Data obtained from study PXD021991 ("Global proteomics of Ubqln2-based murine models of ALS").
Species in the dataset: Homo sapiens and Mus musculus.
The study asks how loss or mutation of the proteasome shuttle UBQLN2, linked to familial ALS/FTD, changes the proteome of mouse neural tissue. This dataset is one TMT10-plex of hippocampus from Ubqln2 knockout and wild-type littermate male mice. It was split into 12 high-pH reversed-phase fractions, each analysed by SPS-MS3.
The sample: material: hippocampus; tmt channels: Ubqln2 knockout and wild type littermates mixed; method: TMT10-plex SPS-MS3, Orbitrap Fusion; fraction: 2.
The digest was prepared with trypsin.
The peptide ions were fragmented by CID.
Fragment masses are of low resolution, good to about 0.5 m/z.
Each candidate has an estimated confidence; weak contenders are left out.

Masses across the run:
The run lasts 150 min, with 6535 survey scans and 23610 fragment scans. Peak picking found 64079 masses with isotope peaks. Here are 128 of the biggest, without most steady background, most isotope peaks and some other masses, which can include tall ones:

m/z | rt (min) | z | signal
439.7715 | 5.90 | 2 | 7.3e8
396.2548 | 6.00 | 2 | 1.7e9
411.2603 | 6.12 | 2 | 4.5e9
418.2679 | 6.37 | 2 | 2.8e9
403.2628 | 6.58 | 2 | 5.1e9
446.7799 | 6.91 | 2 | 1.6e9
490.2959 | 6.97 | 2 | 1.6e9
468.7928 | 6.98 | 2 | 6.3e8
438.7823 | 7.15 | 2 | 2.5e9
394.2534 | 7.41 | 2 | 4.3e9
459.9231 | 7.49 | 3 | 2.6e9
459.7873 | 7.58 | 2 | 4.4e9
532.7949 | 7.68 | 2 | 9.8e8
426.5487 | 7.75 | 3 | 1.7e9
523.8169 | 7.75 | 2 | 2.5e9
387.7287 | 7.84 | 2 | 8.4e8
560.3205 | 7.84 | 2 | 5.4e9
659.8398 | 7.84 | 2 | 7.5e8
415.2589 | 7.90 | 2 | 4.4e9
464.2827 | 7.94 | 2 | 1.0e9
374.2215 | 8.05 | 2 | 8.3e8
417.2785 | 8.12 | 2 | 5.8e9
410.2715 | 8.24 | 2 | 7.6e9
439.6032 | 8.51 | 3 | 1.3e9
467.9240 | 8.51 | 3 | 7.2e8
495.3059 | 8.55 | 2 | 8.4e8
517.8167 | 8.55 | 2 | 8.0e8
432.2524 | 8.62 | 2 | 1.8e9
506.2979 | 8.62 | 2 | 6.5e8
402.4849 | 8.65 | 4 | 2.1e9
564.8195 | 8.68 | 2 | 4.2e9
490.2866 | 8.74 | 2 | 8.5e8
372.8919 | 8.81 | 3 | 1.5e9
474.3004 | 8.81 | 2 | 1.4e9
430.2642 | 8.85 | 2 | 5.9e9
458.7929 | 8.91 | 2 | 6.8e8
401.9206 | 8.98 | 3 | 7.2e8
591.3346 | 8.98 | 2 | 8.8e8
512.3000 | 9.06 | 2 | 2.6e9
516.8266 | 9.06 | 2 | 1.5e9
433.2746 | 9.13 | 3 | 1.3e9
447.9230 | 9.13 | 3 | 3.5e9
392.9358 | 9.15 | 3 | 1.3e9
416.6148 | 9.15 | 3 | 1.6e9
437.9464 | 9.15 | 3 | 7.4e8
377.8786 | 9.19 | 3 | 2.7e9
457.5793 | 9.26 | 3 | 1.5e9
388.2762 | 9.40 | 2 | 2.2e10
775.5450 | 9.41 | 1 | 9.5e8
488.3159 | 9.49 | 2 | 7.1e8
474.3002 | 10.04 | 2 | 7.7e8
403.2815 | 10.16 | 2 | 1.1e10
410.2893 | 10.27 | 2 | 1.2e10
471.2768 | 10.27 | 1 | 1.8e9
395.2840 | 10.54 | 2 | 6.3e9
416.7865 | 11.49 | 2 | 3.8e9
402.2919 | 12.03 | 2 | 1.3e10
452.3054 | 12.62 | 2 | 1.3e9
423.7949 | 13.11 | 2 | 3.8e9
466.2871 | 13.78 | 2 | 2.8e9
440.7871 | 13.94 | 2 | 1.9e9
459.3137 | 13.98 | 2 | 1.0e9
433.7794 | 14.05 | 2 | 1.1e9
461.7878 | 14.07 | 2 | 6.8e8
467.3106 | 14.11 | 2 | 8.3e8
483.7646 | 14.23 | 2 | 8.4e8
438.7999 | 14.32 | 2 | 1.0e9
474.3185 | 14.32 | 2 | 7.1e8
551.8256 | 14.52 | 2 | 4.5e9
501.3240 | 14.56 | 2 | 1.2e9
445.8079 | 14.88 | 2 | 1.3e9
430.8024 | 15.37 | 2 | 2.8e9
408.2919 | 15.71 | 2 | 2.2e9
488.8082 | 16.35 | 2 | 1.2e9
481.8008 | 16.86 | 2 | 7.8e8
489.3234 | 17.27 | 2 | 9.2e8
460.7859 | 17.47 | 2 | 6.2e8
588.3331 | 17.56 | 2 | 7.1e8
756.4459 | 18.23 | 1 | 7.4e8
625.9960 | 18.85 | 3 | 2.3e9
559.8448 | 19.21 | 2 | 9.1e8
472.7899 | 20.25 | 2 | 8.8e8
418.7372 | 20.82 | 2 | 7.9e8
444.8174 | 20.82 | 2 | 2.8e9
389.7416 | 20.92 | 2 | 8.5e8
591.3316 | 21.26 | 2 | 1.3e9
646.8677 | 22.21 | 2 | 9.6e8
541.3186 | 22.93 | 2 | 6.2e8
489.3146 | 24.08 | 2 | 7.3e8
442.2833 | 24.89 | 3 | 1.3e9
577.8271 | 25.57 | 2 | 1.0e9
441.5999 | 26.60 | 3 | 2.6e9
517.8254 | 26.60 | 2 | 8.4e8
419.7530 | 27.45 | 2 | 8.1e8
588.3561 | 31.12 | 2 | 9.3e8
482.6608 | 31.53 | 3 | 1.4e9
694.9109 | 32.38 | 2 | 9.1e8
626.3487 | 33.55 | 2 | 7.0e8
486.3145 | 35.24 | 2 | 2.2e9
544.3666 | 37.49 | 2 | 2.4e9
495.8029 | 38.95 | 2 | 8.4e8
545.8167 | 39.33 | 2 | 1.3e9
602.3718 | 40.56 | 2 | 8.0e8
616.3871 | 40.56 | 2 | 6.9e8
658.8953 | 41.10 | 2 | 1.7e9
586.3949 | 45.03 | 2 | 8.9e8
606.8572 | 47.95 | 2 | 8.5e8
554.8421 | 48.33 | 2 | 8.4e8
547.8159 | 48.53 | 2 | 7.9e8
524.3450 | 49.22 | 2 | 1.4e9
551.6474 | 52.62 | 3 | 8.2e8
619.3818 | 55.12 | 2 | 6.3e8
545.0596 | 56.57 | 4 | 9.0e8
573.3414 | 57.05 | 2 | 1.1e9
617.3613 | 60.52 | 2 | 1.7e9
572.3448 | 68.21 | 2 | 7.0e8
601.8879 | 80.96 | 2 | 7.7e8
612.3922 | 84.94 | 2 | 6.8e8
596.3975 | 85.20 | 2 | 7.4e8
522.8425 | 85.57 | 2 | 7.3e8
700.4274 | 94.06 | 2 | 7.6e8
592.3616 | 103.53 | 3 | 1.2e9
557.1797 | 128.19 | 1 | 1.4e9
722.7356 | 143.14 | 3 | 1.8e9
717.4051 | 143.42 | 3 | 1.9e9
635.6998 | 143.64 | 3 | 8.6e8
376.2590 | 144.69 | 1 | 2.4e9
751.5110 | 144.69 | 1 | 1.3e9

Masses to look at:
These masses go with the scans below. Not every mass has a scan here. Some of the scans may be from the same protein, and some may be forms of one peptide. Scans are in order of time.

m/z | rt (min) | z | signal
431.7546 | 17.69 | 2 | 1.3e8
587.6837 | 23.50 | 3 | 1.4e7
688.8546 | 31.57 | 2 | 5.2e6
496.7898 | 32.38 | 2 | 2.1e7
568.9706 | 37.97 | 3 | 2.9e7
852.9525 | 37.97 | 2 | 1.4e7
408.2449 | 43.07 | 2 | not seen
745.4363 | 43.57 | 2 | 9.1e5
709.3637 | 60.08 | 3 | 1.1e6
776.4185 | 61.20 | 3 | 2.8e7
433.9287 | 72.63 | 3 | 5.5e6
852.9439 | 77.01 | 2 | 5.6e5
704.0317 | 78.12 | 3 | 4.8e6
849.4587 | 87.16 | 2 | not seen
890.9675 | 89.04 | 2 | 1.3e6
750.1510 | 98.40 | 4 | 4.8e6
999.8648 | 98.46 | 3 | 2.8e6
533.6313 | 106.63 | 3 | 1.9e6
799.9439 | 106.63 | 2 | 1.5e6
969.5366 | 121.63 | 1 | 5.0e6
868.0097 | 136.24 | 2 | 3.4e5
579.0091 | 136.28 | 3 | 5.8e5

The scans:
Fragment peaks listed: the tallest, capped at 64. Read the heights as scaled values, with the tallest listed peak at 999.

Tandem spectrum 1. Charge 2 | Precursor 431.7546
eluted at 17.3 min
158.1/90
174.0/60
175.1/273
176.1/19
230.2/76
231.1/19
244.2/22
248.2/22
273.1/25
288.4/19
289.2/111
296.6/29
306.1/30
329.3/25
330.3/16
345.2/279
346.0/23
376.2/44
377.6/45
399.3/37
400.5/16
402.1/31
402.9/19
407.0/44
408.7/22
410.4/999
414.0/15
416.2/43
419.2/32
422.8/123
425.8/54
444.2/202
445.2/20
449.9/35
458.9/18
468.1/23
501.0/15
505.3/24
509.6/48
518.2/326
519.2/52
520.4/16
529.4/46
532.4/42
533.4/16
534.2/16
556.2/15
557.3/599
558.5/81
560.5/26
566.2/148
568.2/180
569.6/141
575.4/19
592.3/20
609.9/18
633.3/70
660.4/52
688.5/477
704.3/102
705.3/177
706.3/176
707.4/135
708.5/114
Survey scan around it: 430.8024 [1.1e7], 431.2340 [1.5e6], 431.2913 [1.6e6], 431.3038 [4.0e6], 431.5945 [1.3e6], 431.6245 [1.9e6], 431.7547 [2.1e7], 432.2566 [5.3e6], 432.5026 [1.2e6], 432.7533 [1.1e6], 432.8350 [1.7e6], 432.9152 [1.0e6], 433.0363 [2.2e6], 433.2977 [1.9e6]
Sequence: no confident match

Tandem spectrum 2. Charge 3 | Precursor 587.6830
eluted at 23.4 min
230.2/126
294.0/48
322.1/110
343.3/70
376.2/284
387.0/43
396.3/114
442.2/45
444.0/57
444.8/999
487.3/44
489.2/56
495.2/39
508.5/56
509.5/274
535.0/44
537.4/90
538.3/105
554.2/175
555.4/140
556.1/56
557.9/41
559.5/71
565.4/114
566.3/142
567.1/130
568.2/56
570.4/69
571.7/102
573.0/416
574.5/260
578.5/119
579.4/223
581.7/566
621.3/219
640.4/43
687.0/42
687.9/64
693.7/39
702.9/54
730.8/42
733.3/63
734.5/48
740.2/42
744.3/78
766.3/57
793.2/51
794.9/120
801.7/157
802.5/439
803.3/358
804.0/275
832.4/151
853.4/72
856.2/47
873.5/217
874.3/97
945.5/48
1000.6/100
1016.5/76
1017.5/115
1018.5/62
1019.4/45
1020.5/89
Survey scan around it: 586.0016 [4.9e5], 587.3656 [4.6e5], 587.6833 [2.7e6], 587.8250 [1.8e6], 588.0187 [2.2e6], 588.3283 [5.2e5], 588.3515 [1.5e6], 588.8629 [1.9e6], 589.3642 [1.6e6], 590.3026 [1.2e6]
Sequence: [+229.1629]-GK[+229.1629]EDEGTPIK[+229.1629] [0.98]
Fragment annotation:
ion	m/z
y1 +K[+229.1629]	376.2
y2 +I	489.2
y5 +GTP	744.3
y6 +E	873.5
y8 2+ +ED	559.5
b4 2+	444.8
b5 +E	1017.5
b5 2+	509.5
b7-H2O 2+	579.4
precursor-H2O 3+	581.7
y6 iso1	874.3
b5 iso1	1018.5

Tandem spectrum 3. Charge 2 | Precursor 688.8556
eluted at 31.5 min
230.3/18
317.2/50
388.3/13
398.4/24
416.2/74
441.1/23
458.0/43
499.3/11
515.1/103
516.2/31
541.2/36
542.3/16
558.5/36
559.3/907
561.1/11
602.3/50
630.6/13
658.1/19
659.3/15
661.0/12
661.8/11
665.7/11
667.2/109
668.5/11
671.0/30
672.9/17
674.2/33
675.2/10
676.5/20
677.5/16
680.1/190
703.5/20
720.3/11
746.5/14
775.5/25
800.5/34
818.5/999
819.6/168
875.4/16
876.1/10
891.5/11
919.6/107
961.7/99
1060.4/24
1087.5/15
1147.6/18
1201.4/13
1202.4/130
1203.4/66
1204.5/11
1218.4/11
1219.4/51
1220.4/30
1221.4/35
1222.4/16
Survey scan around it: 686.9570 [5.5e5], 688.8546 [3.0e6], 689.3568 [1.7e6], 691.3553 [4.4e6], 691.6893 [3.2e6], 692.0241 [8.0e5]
Sequence: [+229.1629]-SVWTDTPADR [0.99]
Fragment annotation:
ion	m/z
y4	458.0
y5 +T	559.3
y6 +D	674.2
y7 +T	775.5
y8 +W	961.7
y9 +V	1060.4
b1 +[+229.1629]-S	317.2
b2 +V	416.2
b3 +W	602.3
b4 +T	703.5
b5 +D	818.5
b6 +T	919.6
b9 +PAD	1202.4
y4-NH3	441.1
y5-H2O	541.2
b2-H2O	398.4
b5-H2O	800.5
precursor-H2O 2+	680.1
y6 iso1	675.2
b5 iso1	819.6
b9 iso1	1203.4

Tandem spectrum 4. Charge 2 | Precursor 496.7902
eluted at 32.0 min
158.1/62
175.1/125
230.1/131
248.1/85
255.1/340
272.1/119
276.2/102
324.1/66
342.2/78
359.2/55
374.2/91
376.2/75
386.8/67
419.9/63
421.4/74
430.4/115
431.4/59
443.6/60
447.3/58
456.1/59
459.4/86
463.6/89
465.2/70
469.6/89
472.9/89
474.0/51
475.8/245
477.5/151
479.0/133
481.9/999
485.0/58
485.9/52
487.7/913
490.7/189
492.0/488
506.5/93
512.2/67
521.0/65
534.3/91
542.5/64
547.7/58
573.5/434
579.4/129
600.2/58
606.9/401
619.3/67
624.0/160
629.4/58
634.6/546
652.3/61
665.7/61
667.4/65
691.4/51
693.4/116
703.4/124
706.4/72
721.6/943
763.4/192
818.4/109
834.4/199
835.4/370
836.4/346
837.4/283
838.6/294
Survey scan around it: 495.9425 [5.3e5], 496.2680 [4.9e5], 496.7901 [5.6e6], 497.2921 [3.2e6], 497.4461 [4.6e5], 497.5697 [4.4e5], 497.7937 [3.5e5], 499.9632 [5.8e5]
Sequence: [+229.1629]-GSLFSPR [0.99]
Fragment annotation:
ion	m/z
y1 +R	175.1
y2 +P	272.1
y4 +FS	506.5
b2 +[+229.1629]-GS	374.2
b4 +LF	634.6
b5 +S	721.6
b3-H2O	469.6
a3	459.4

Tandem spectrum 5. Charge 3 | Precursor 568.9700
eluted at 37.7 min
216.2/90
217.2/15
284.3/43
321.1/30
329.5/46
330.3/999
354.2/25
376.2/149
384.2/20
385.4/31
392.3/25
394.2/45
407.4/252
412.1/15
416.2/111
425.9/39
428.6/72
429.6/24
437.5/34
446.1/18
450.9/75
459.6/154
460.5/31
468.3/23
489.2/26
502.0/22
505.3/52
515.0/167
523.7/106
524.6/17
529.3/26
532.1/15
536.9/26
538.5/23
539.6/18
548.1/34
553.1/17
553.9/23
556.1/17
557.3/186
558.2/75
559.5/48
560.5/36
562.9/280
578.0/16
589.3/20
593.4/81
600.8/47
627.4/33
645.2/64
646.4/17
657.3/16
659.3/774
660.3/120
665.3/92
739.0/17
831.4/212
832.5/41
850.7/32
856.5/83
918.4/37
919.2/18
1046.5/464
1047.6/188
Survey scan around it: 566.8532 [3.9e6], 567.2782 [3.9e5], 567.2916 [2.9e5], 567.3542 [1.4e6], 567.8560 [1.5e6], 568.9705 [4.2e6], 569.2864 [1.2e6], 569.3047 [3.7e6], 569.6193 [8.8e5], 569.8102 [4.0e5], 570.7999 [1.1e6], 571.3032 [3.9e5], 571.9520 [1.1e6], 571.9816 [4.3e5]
Sequence: [+229.1629]-NDVSWSQPGEK[+229.1629] [0.99]
Fragment annotation:
ion	m/z
y1 +K[+229.1629]	376.2
y2 +E	505.3
y4 +PG	659.3
y4 2+	330.3
y5 2+ +Q	394.2
b4	645.2
b5 +W	831.4
b5 2+	416.2
b6 +S	918.4
b6 2+	459.6
b7 +Q	1046.5
b7 2+	523.7
b9 2+ +PG	600.8
b10 2+ +E	665.3
y6-H2O	856.5
b5-H2O 2+	407.4
b4 iso1	646.4
y4 iso1	660.3
b5 iso1	832.5
b6 iso1	919.2
b7 iso1	1047.6

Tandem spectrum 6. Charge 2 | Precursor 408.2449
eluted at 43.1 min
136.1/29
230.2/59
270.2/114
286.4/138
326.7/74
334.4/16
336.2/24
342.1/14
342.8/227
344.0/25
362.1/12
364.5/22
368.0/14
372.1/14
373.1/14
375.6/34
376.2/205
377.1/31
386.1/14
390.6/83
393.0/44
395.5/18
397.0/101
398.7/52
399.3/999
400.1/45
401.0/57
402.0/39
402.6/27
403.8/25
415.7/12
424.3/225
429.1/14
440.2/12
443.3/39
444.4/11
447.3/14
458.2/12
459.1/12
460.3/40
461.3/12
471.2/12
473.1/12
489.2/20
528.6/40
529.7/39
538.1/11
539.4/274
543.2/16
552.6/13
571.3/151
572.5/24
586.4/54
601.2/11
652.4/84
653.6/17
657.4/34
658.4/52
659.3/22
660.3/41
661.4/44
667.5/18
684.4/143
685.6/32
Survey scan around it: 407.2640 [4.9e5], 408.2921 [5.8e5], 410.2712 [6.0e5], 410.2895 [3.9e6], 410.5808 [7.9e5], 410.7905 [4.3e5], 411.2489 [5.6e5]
Sequence: no reliable match

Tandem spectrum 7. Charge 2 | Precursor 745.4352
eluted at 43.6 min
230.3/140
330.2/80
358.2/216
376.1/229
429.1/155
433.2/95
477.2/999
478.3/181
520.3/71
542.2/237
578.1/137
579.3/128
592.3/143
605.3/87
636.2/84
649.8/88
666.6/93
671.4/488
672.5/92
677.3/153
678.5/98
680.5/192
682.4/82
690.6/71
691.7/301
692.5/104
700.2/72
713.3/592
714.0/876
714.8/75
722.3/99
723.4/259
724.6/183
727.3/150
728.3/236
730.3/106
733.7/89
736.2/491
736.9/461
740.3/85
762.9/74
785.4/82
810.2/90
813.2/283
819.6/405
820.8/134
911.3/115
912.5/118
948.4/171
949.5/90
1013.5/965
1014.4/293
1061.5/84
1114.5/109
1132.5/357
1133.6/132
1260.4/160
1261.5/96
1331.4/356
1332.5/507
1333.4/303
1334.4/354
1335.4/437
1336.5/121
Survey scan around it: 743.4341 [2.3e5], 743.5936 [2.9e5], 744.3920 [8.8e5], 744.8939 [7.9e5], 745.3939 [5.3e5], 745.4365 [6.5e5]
Sequence: [+229.1629]-QALEGGLDTK[+229.1629] [0.99]
Fragment annotation:
ion	m/z
y1 +K[+229.1629]	376.1
y2 +T	477.2
y3 +D	592.3
y6 +GGL	819.6
y7 +E	948.4
y8 +L	1061.5
y9 +A	1132.5
b1 +[+229.1629]-Q	358.2
b2 +A	429.1
b3 +L	542.2
b4 +E	671.4
b5 +G	728.3
b6 +G	785.4
b8 +LD	1013.5
b9 +T	1114.5
a1	330.2
a5	700.2
precursor-H2O 2+	736.2
y2 iso1	478.3
b4 iso1	672.5
y7 iso1	949.5
b8 iso1	1014.4
y9 iso1	1133.6

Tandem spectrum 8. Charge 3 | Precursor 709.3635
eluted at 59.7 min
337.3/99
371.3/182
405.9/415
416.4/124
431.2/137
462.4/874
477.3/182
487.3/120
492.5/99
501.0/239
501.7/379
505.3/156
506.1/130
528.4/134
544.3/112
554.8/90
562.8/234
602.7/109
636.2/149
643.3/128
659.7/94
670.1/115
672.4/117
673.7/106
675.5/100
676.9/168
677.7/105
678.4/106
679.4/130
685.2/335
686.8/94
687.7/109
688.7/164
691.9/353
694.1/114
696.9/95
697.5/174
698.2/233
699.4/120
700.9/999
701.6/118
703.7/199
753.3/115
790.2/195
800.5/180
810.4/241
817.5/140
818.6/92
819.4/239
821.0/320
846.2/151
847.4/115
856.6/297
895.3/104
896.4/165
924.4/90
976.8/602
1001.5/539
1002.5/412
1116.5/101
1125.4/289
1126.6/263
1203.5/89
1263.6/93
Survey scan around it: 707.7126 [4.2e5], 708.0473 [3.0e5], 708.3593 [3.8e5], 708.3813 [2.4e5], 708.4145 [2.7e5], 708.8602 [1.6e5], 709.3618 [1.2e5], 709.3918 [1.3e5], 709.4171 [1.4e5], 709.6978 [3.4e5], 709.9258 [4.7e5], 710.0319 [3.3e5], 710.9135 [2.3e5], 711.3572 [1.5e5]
Sequence: [+229.1629]-AINPQGLSDPSPM[+15.9949]SDPVR [0.99]
Fragment annotation:
ion	m/z
y3 +PVR	371.3
y7	817.5
y9 +PS	1001.5
y10 +D	1116.5
y11 +S	1203.5
y13 2+ +GL	687.7
b3 +[+229.1629]-AIN	528.4
b5 +PQ	753.3
b6 +G	810.4
b6 2+	405.9
b7 2+ +L	462.4
b9 +SD	1125.4
b14 2+	821.0
b17 2+ +DPV	976.8
y11 2+ or b10-H2O 2+	602.7
y7 iso1	818.6
y9 iso1	1002.5

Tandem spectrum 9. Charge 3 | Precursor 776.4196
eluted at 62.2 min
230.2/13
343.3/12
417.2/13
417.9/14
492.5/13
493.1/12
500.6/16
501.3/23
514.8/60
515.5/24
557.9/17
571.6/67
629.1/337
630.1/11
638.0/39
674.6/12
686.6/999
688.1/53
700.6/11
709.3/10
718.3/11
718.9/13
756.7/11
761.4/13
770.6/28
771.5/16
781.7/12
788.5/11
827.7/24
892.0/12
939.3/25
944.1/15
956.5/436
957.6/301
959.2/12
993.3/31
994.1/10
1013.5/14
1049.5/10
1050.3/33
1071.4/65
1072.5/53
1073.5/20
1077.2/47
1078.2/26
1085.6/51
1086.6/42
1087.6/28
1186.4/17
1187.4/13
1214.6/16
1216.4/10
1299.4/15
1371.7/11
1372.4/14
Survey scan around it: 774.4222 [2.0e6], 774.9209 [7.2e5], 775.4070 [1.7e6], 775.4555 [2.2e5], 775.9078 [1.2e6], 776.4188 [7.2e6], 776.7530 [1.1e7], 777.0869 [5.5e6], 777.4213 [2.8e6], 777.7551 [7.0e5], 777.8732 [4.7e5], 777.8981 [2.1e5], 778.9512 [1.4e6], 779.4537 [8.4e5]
Sequence: [+229.1629]-LVVGSELQSDAQQLSAEAPR [0.40]; else something unlisted [0.60]
Fragment annotation:
ion	m/z
b10 2+	629.1
b19 2+	1077.2
precursor-H2O 3+	770.6

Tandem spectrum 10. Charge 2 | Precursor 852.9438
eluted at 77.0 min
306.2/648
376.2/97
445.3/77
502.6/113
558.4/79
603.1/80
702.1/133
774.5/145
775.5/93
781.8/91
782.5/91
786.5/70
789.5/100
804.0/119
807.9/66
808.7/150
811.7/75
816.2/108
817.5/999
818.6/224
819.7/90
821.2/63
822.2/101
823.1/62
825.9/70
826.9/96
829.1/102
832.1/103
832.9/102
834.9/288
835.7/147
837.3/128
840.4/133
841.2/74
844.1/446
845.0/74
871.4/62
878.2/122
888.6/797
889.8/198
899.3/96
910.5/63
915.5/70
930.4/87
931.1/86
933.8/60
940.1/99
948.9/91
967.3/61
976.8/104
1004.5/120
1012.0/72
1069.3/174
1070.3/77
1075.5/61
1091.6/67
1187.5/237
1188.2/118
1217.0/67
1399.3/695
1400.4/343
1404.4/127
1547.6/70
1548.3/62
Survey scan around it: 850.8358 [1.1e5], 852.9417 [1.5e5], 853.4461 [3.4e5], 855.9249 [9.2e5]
Sequence: [+229.1629]-AGSGTVDISGLPDMR [0.99]
Fragment annotation:
ion	m/z
y2 +MR	306.2
y8	888.6
y14	1404.4
b3 +[+229.1629]-AGS	445.3
b5 +GT	603.1
b6 +V	702.1
b7 +D	817.5
b8 +I	930.4
b11 +SGL	1187.5
y8-NH3	871.4
precursor-H2O 2+	844.1
b7 iso1	818.6
y8 iso1	889.8

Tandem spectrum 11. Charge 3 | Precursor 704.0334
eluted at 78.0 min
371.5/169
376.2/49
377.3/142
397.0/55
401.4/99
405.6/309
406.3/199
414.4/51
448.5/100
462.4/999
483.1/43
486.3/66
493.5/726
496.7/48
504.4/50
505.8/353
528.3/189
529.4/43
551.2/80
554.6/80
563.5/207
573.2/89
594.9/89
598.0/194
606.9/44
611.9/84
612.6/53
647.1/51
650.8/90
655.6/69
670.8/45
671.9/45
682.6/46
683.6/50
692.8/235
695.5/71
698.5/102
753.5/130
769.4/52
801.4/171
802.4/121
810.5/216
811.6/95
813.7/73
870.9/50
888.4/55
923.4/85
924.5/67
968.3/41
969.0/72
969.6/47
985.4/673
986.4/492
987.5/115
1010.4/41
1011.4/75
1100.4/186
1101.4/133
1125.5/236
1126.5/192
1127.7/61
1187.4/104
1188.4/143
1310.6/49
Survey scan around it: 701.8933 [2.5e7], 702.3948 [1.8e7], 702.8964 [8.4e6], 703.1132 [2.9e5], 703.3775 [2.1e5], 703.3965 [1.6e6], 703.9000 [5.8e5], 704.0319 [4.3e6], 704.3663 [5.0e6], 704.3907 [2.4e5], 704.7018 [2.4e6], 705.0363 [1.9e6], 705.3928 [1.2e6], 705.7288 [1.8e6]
Compared with scan 8, this peptide measures about 15.99 Da lighter. Shared peaks include that scan's b3, b5, b6, b6 2+, b7 2+ and b9. Shifted by that mass: that scan's y7 to 801.4, y9 to 985.4, y10 to 1100.4, y11 to 1187.4.
Sequence: [+229.1629]-AINPQGLSDPSPMSDPVR [0.99]
Fragment annotation:
ion	m/z
y4	486.3
y5 +S	573.2
y7 +PM	801.4
y7 2+	401.4
y8 +S	888.4
y9 +P	985.4
y9 2+	493.5
y10 +D	1100.4
y10 2+	551.2
y11 +S	1187.4
y12 2+ +L	650.8
b2 +[+229.1629]-AI	414.4
b3 +N	528.3
b5 +PQ	753.5
b5 2+	377.3
b6 +G	810.5
b6 2+	405.6
b7 +L	923.4
b7 2+	462.4
b8 +S	1010.4
b8 2+	505.8
b9 +D	1125.5
b9 2+	563.5
b10 2+ +P	611.9
b13 2+ +SPM	769.4
b3 iso1	529.4
b6 iso1	811.6
y9 iso1	986.4
y10 iso1	1101.4
b9 iso1	1126.5

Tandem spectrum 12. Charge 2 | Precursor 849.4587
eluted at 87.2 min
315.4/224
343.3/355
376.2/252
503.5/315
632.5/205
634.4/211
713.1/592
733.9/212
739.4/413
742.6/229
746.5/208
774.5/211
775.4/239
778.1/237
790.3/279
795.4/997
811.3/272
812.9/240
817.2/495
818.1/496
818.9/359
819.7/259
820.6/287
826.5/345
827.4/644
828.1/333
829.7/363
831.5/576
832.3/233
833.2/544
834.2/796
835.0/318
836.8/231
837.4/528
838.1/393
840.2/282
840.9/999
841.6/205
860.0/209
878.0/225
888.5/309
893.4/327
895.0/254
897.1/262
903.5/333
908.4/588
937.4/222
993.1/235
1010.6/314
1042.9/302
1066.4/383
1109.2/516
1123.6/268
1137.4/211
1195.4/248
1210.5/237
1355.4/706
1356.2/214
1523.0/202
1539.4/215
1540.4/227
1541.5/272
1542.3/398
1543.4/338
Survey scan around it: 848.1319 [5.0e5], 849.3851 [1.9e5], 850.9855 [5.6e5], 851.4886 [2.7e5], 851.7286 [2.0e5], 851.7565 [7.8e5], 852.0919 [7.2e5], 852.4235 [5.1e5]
Sequence: [+229.1629]-LC[+57.0215]EYITQTTLAR [0.99]
Fragment annotation:
ion	m/z
y7	790.3
y8 +I	903.5
y9 +Y	1066.4
y10 +E	1195.4
y11 +C[+57.0215]	1355.4
b1 +[+229.1629]-L	343.3
b2 +C[+57.0215]	503.5
b3 +E	632.5
b4 +Y	795.4
b5 +I	908.4
b7 +TQ	1137.4
precursor-H2O 2+	840.2

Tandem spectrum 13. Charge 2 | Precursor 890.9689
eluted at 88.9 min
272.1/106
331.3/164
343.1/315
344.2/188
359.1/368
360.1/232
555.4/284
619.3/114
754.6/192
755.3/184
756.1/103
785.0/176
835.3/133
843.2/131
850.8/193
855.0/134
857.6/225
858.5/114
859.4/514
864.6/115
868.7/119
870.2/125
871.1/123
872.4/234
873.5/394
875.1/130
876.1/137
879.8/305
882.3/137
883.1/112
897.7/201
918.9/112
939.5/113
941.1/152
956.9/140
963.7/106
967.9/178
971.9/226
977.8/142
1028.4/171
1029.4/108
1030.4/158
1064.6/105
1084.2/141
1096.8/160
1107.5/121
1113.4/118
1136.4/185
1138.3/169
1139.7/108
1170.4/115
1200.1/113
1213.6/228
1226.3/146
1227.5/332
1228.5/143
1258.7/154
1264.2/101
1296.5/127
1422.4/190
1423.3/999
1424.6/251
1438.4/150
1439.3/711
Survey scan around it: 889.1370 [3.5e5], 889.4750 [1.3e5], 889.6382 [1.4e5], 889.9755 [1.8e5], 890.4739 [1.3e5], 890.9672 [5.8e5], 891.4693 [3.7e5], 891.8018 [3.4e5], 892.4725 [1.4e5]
Sequence: [+229.1629]-EPVAQMPLMPDAPR [0.90]
Fragment annotation:
ion	m/z
y2 +PR	272.1
y3 +A	343.1
b1 +[+229.1629]-E	359.1
b5	754.6
a1	331.3
a6	857.6
b3 or y5	555.4
precursor-H2O 2+	882.3

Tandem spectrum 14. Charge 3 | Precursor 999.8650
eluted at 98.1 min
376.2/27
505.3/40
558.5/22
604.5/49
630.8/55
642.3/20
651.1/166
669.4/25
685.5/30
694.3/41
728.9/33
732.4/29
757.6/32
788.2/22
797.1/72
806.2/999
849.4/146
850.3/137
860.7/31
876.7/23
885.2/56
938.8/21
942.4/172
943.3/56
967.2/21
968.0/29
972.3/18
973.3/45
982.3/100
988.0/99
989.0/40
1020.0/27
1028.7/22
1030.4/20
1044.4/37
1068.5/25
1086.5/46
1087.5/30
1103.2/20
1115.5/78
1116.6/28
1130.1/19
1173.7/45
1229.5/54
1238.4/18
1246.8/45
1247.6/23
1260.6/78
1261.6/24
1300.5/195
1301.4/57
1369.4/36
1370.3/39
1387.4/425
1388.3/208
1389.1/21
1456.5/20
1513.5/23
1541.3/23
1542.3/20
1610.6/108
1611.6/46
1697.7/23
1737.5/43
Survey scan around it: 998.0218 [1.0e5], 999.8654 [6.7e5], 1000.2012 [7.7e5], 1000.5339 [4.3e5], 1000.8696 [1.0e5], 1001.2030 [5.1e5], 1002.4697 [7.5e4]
Sequence: [+229.1629]-IIADDSEAANASPGPVSSGSPLQVEK[+229.1629] [0.99]
Fragment annotation:
ion	m/z
y1 +K[+229.1629]	376.2
y2 +E	505.3
y4 +QV	732.4
y6 +PL	942.4
y8 +GS	1086.5
y9 +S	1173.7
y10 +S	1260.6
y10 2+	630.8
y12 2+ +PV	728.9
y14 +PG	1610.6
y14 2+	806.2
y15 +S	1697.7
y15 2+	849.4
y16 2+ +A	885.2
b4	642.3
b7 +DSE	973.3
b8 +A	1044.4
b9 +A	1115.5
b10 +N	1229.5
b11 +A	1300.5
b11 2+	651.1
b12 +S	1387.4
y6 iso1	943.3
y8 iso1	1087.5
b9 iso1	1116.6
y10 iso1	1261.6
b11 iso1	1301.4
b12 iso1	1388.3
y14 iso1	1611.6

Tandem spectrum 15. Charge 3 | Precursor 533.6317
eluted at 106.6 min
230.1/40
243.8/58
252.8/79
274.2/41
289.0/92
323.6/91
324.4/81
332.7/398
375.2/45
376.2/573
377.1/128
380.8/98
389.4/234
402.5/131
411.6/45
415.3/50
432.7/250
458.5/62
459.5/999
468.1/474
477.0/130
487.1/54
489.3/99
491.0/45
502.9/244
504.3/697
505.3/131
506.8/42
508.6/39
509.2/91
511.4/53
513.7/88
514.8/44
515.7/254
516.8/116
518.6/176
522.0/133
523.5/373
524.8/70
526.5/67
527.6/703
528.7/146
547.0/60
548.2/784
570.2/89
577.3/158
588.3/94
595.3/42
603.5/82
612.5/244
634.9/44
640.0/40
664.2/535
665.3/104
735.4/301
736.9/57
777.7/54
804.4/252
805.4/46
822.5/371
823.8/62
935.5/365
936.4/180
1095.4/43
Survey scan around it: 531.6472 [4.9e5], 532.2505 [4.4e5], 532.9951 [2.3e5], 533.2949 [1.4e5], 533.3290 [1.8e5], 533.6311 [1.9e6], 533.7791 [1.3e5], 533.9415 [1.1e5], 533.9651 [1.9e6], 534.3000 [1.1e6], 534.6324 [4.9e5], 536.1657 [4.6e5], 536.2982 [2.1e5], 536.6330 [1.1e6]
Sequence: [+229.1629]-MNLFSLC[+57.0215]QK[+229.1629] [0.99]
Fragment annotation:
ion	m/z
y1 +K[+229.1629]	376.2
y2 +Q	504.3
y2 2+	252.8
y3 +C[+57.0215]	664.2
y3 2+	332.7
y4 2+ +L	389.4
y5 2+ +S	432.7
b3 +[+229.1629]-MNL	588.3
b4 +F	735.4
b5 +S	822.5
b5 2+	411.6
b6 +L	935.5
b6 2+	468.1
b7 +C[+57.0215]	1095.4
b7 2+	548.2
b8 2+ +Q	612.5
b3-H2O	570.2
b5-H2O	804.4
b6-H2O 2+	459.5
b8-H2O 2+	603.5
precursor-H2O 3+	527.6
y1 iso1	377.1
y2 iso1	505.3
y3 iso1	665.3
b6 iso1	936.4

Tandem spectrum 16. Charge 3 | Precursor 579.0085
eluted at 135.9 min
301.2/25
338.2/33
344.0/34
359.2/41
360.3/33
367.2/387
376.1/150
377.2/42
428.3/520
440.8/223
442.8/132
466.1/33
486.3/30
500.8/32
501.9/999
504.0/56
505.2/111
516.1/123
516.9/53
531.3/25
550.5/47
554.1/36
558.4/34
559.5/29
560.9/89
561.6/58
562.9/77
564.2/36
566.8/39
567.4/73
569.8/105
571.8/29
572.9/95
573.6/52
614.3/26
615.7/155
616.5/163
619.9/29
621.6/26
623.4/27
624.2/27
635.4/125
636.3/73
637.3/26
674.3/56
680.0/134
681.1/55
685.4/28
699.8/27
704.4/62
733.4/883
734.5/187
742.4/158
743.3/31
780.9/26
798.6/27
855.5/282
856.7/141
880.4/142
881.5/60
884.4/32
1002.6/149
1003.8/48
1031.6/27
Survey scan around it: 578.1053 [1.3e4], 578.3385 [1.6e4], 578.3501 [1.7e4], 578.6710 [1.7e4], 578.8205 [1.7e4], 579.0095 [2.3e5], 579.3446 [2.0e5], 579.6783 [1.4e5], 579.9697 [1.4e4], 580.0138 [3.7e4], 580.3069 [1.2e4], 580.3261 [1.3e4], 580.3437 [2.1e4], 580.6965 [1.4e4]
Sequence: [+229.1629]-SVVIGGLFPGIQYR [0.99]
Fragment annotation:
ion	m/z
y2 +YR	338.2
y6	733.4
y6 2+	367.2
y7 +F	880.4
y7 2+	440.8
b5	685.4
b6 +G	742.4
b7 +L	855.5
b7 2+	428.3
b8 +F	1002.6
b8 2+	501.9
b11 2+ +PGI	635.4
b13 2+ +QY	780.9
b10-H2O 2+	569.8
y6 iso1	734.5
b6 iso1	743.3
y7 iso1	881.5
b8 iso1	1003.8

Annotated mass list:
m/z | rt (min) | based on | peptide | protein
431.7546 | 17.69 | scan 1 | unknown | -
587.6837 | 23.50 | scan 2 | [+229.1629]-GK[+229.1629]EDEGTPIK[+229.1629] | Scn2a
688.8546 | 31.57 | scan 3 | [+229.1629]-SVWTDTPADR | Gpalpp1
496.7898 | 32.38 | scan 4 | [+229.1629]-GSLFSPR | Scn2a (or a close relative)
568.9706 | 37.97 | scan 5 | [+229.1629]-NDVSWSQPGEK[+229.1629] | Picalm (or a close relative)
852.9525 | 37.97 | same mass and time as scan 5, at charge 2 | [+229.1629]-NDVSWSQPGEK[+229.1629] | Picalm (or a close relative)
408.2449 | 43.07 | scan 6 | unknown | -
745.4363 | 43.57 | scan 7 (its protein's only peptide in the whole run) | [+229.1629]-QALEGGLDTK[+229.1629] | Ski (rests on one peptide)
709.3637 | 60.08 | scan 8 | [+229.1629]-AINPQGLSDPSPM[+15.9949]SDPVR | Robo2
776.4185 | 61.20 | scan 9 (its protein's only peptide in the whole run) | [+229.1629]-LVVGSELQSDAQQLSAEAPR (only a guess) | Tyms, if the peptide is right (rests on one peptide)
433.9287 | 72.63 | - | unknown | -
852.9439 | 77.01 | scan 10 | [+229.1629]-AGSGTVDISGLPDMR | Pde4dip (or a close relative)
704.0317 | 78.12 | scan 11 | [+229.1629]-AINPQGLSDPSPMSDPVR | Robo2
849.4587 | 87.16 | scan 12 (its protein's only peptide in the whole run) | [+229.1629]-LC[+57.0215]EYITQTTLAR | Msl2 (rests on one peptide)
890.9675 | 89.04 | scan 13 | [+229.1629]-EPVAQMPLMPDAPR | Mast1
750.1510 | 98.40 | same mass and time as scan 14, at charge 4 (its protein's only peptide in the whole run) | [+229.1629]-IIADDSEAANASPGPVSSGSPLQVEK[+229.1629] | Sphkap (rests on one peptide)
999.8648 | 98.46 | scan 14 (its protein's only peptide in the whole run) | [+229.1629]-IIADDSEAANASPGPVSSGSPLQVEK[+229.1629] | Sphkap (rests on one peptide)
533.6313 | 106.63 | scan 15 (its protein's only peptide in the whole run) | [+229.1629]-MNLFSLC[+57.0215]QK[+229.1629] | Nek6 (rests on one peptide)
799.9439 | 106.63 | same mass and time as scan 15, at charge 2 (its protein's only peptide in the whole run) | [+229.1629]-MNLFSLC[+57.0215]QK[+229.1629] | Nek6 (rests on one peptide)
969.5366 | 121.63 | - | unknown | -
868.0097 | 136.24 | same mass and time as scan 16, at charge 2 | [+229.1629]-SVVIGGLFPGIQYR | Robo2
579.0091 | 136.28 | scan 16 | [+229.1629]-SVVIGGLFPGIQYR | Robo2

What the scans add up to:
- Scans 2 and 4: 2 peptides of Sodium channel protein type 2 subunit alpha (Scn2a, B1AWN6). These scans cover residues 564-570 and 1938-1947 of its 2006 residues. 1 of the peptides could also come from a close relative.
- Scans 8, 11 and 16: 2 peptides of Roundabout homolog 2 (Robo2, Q7TPD3). These scans cover residues 601-618 and 802-815 of its 1470 residues.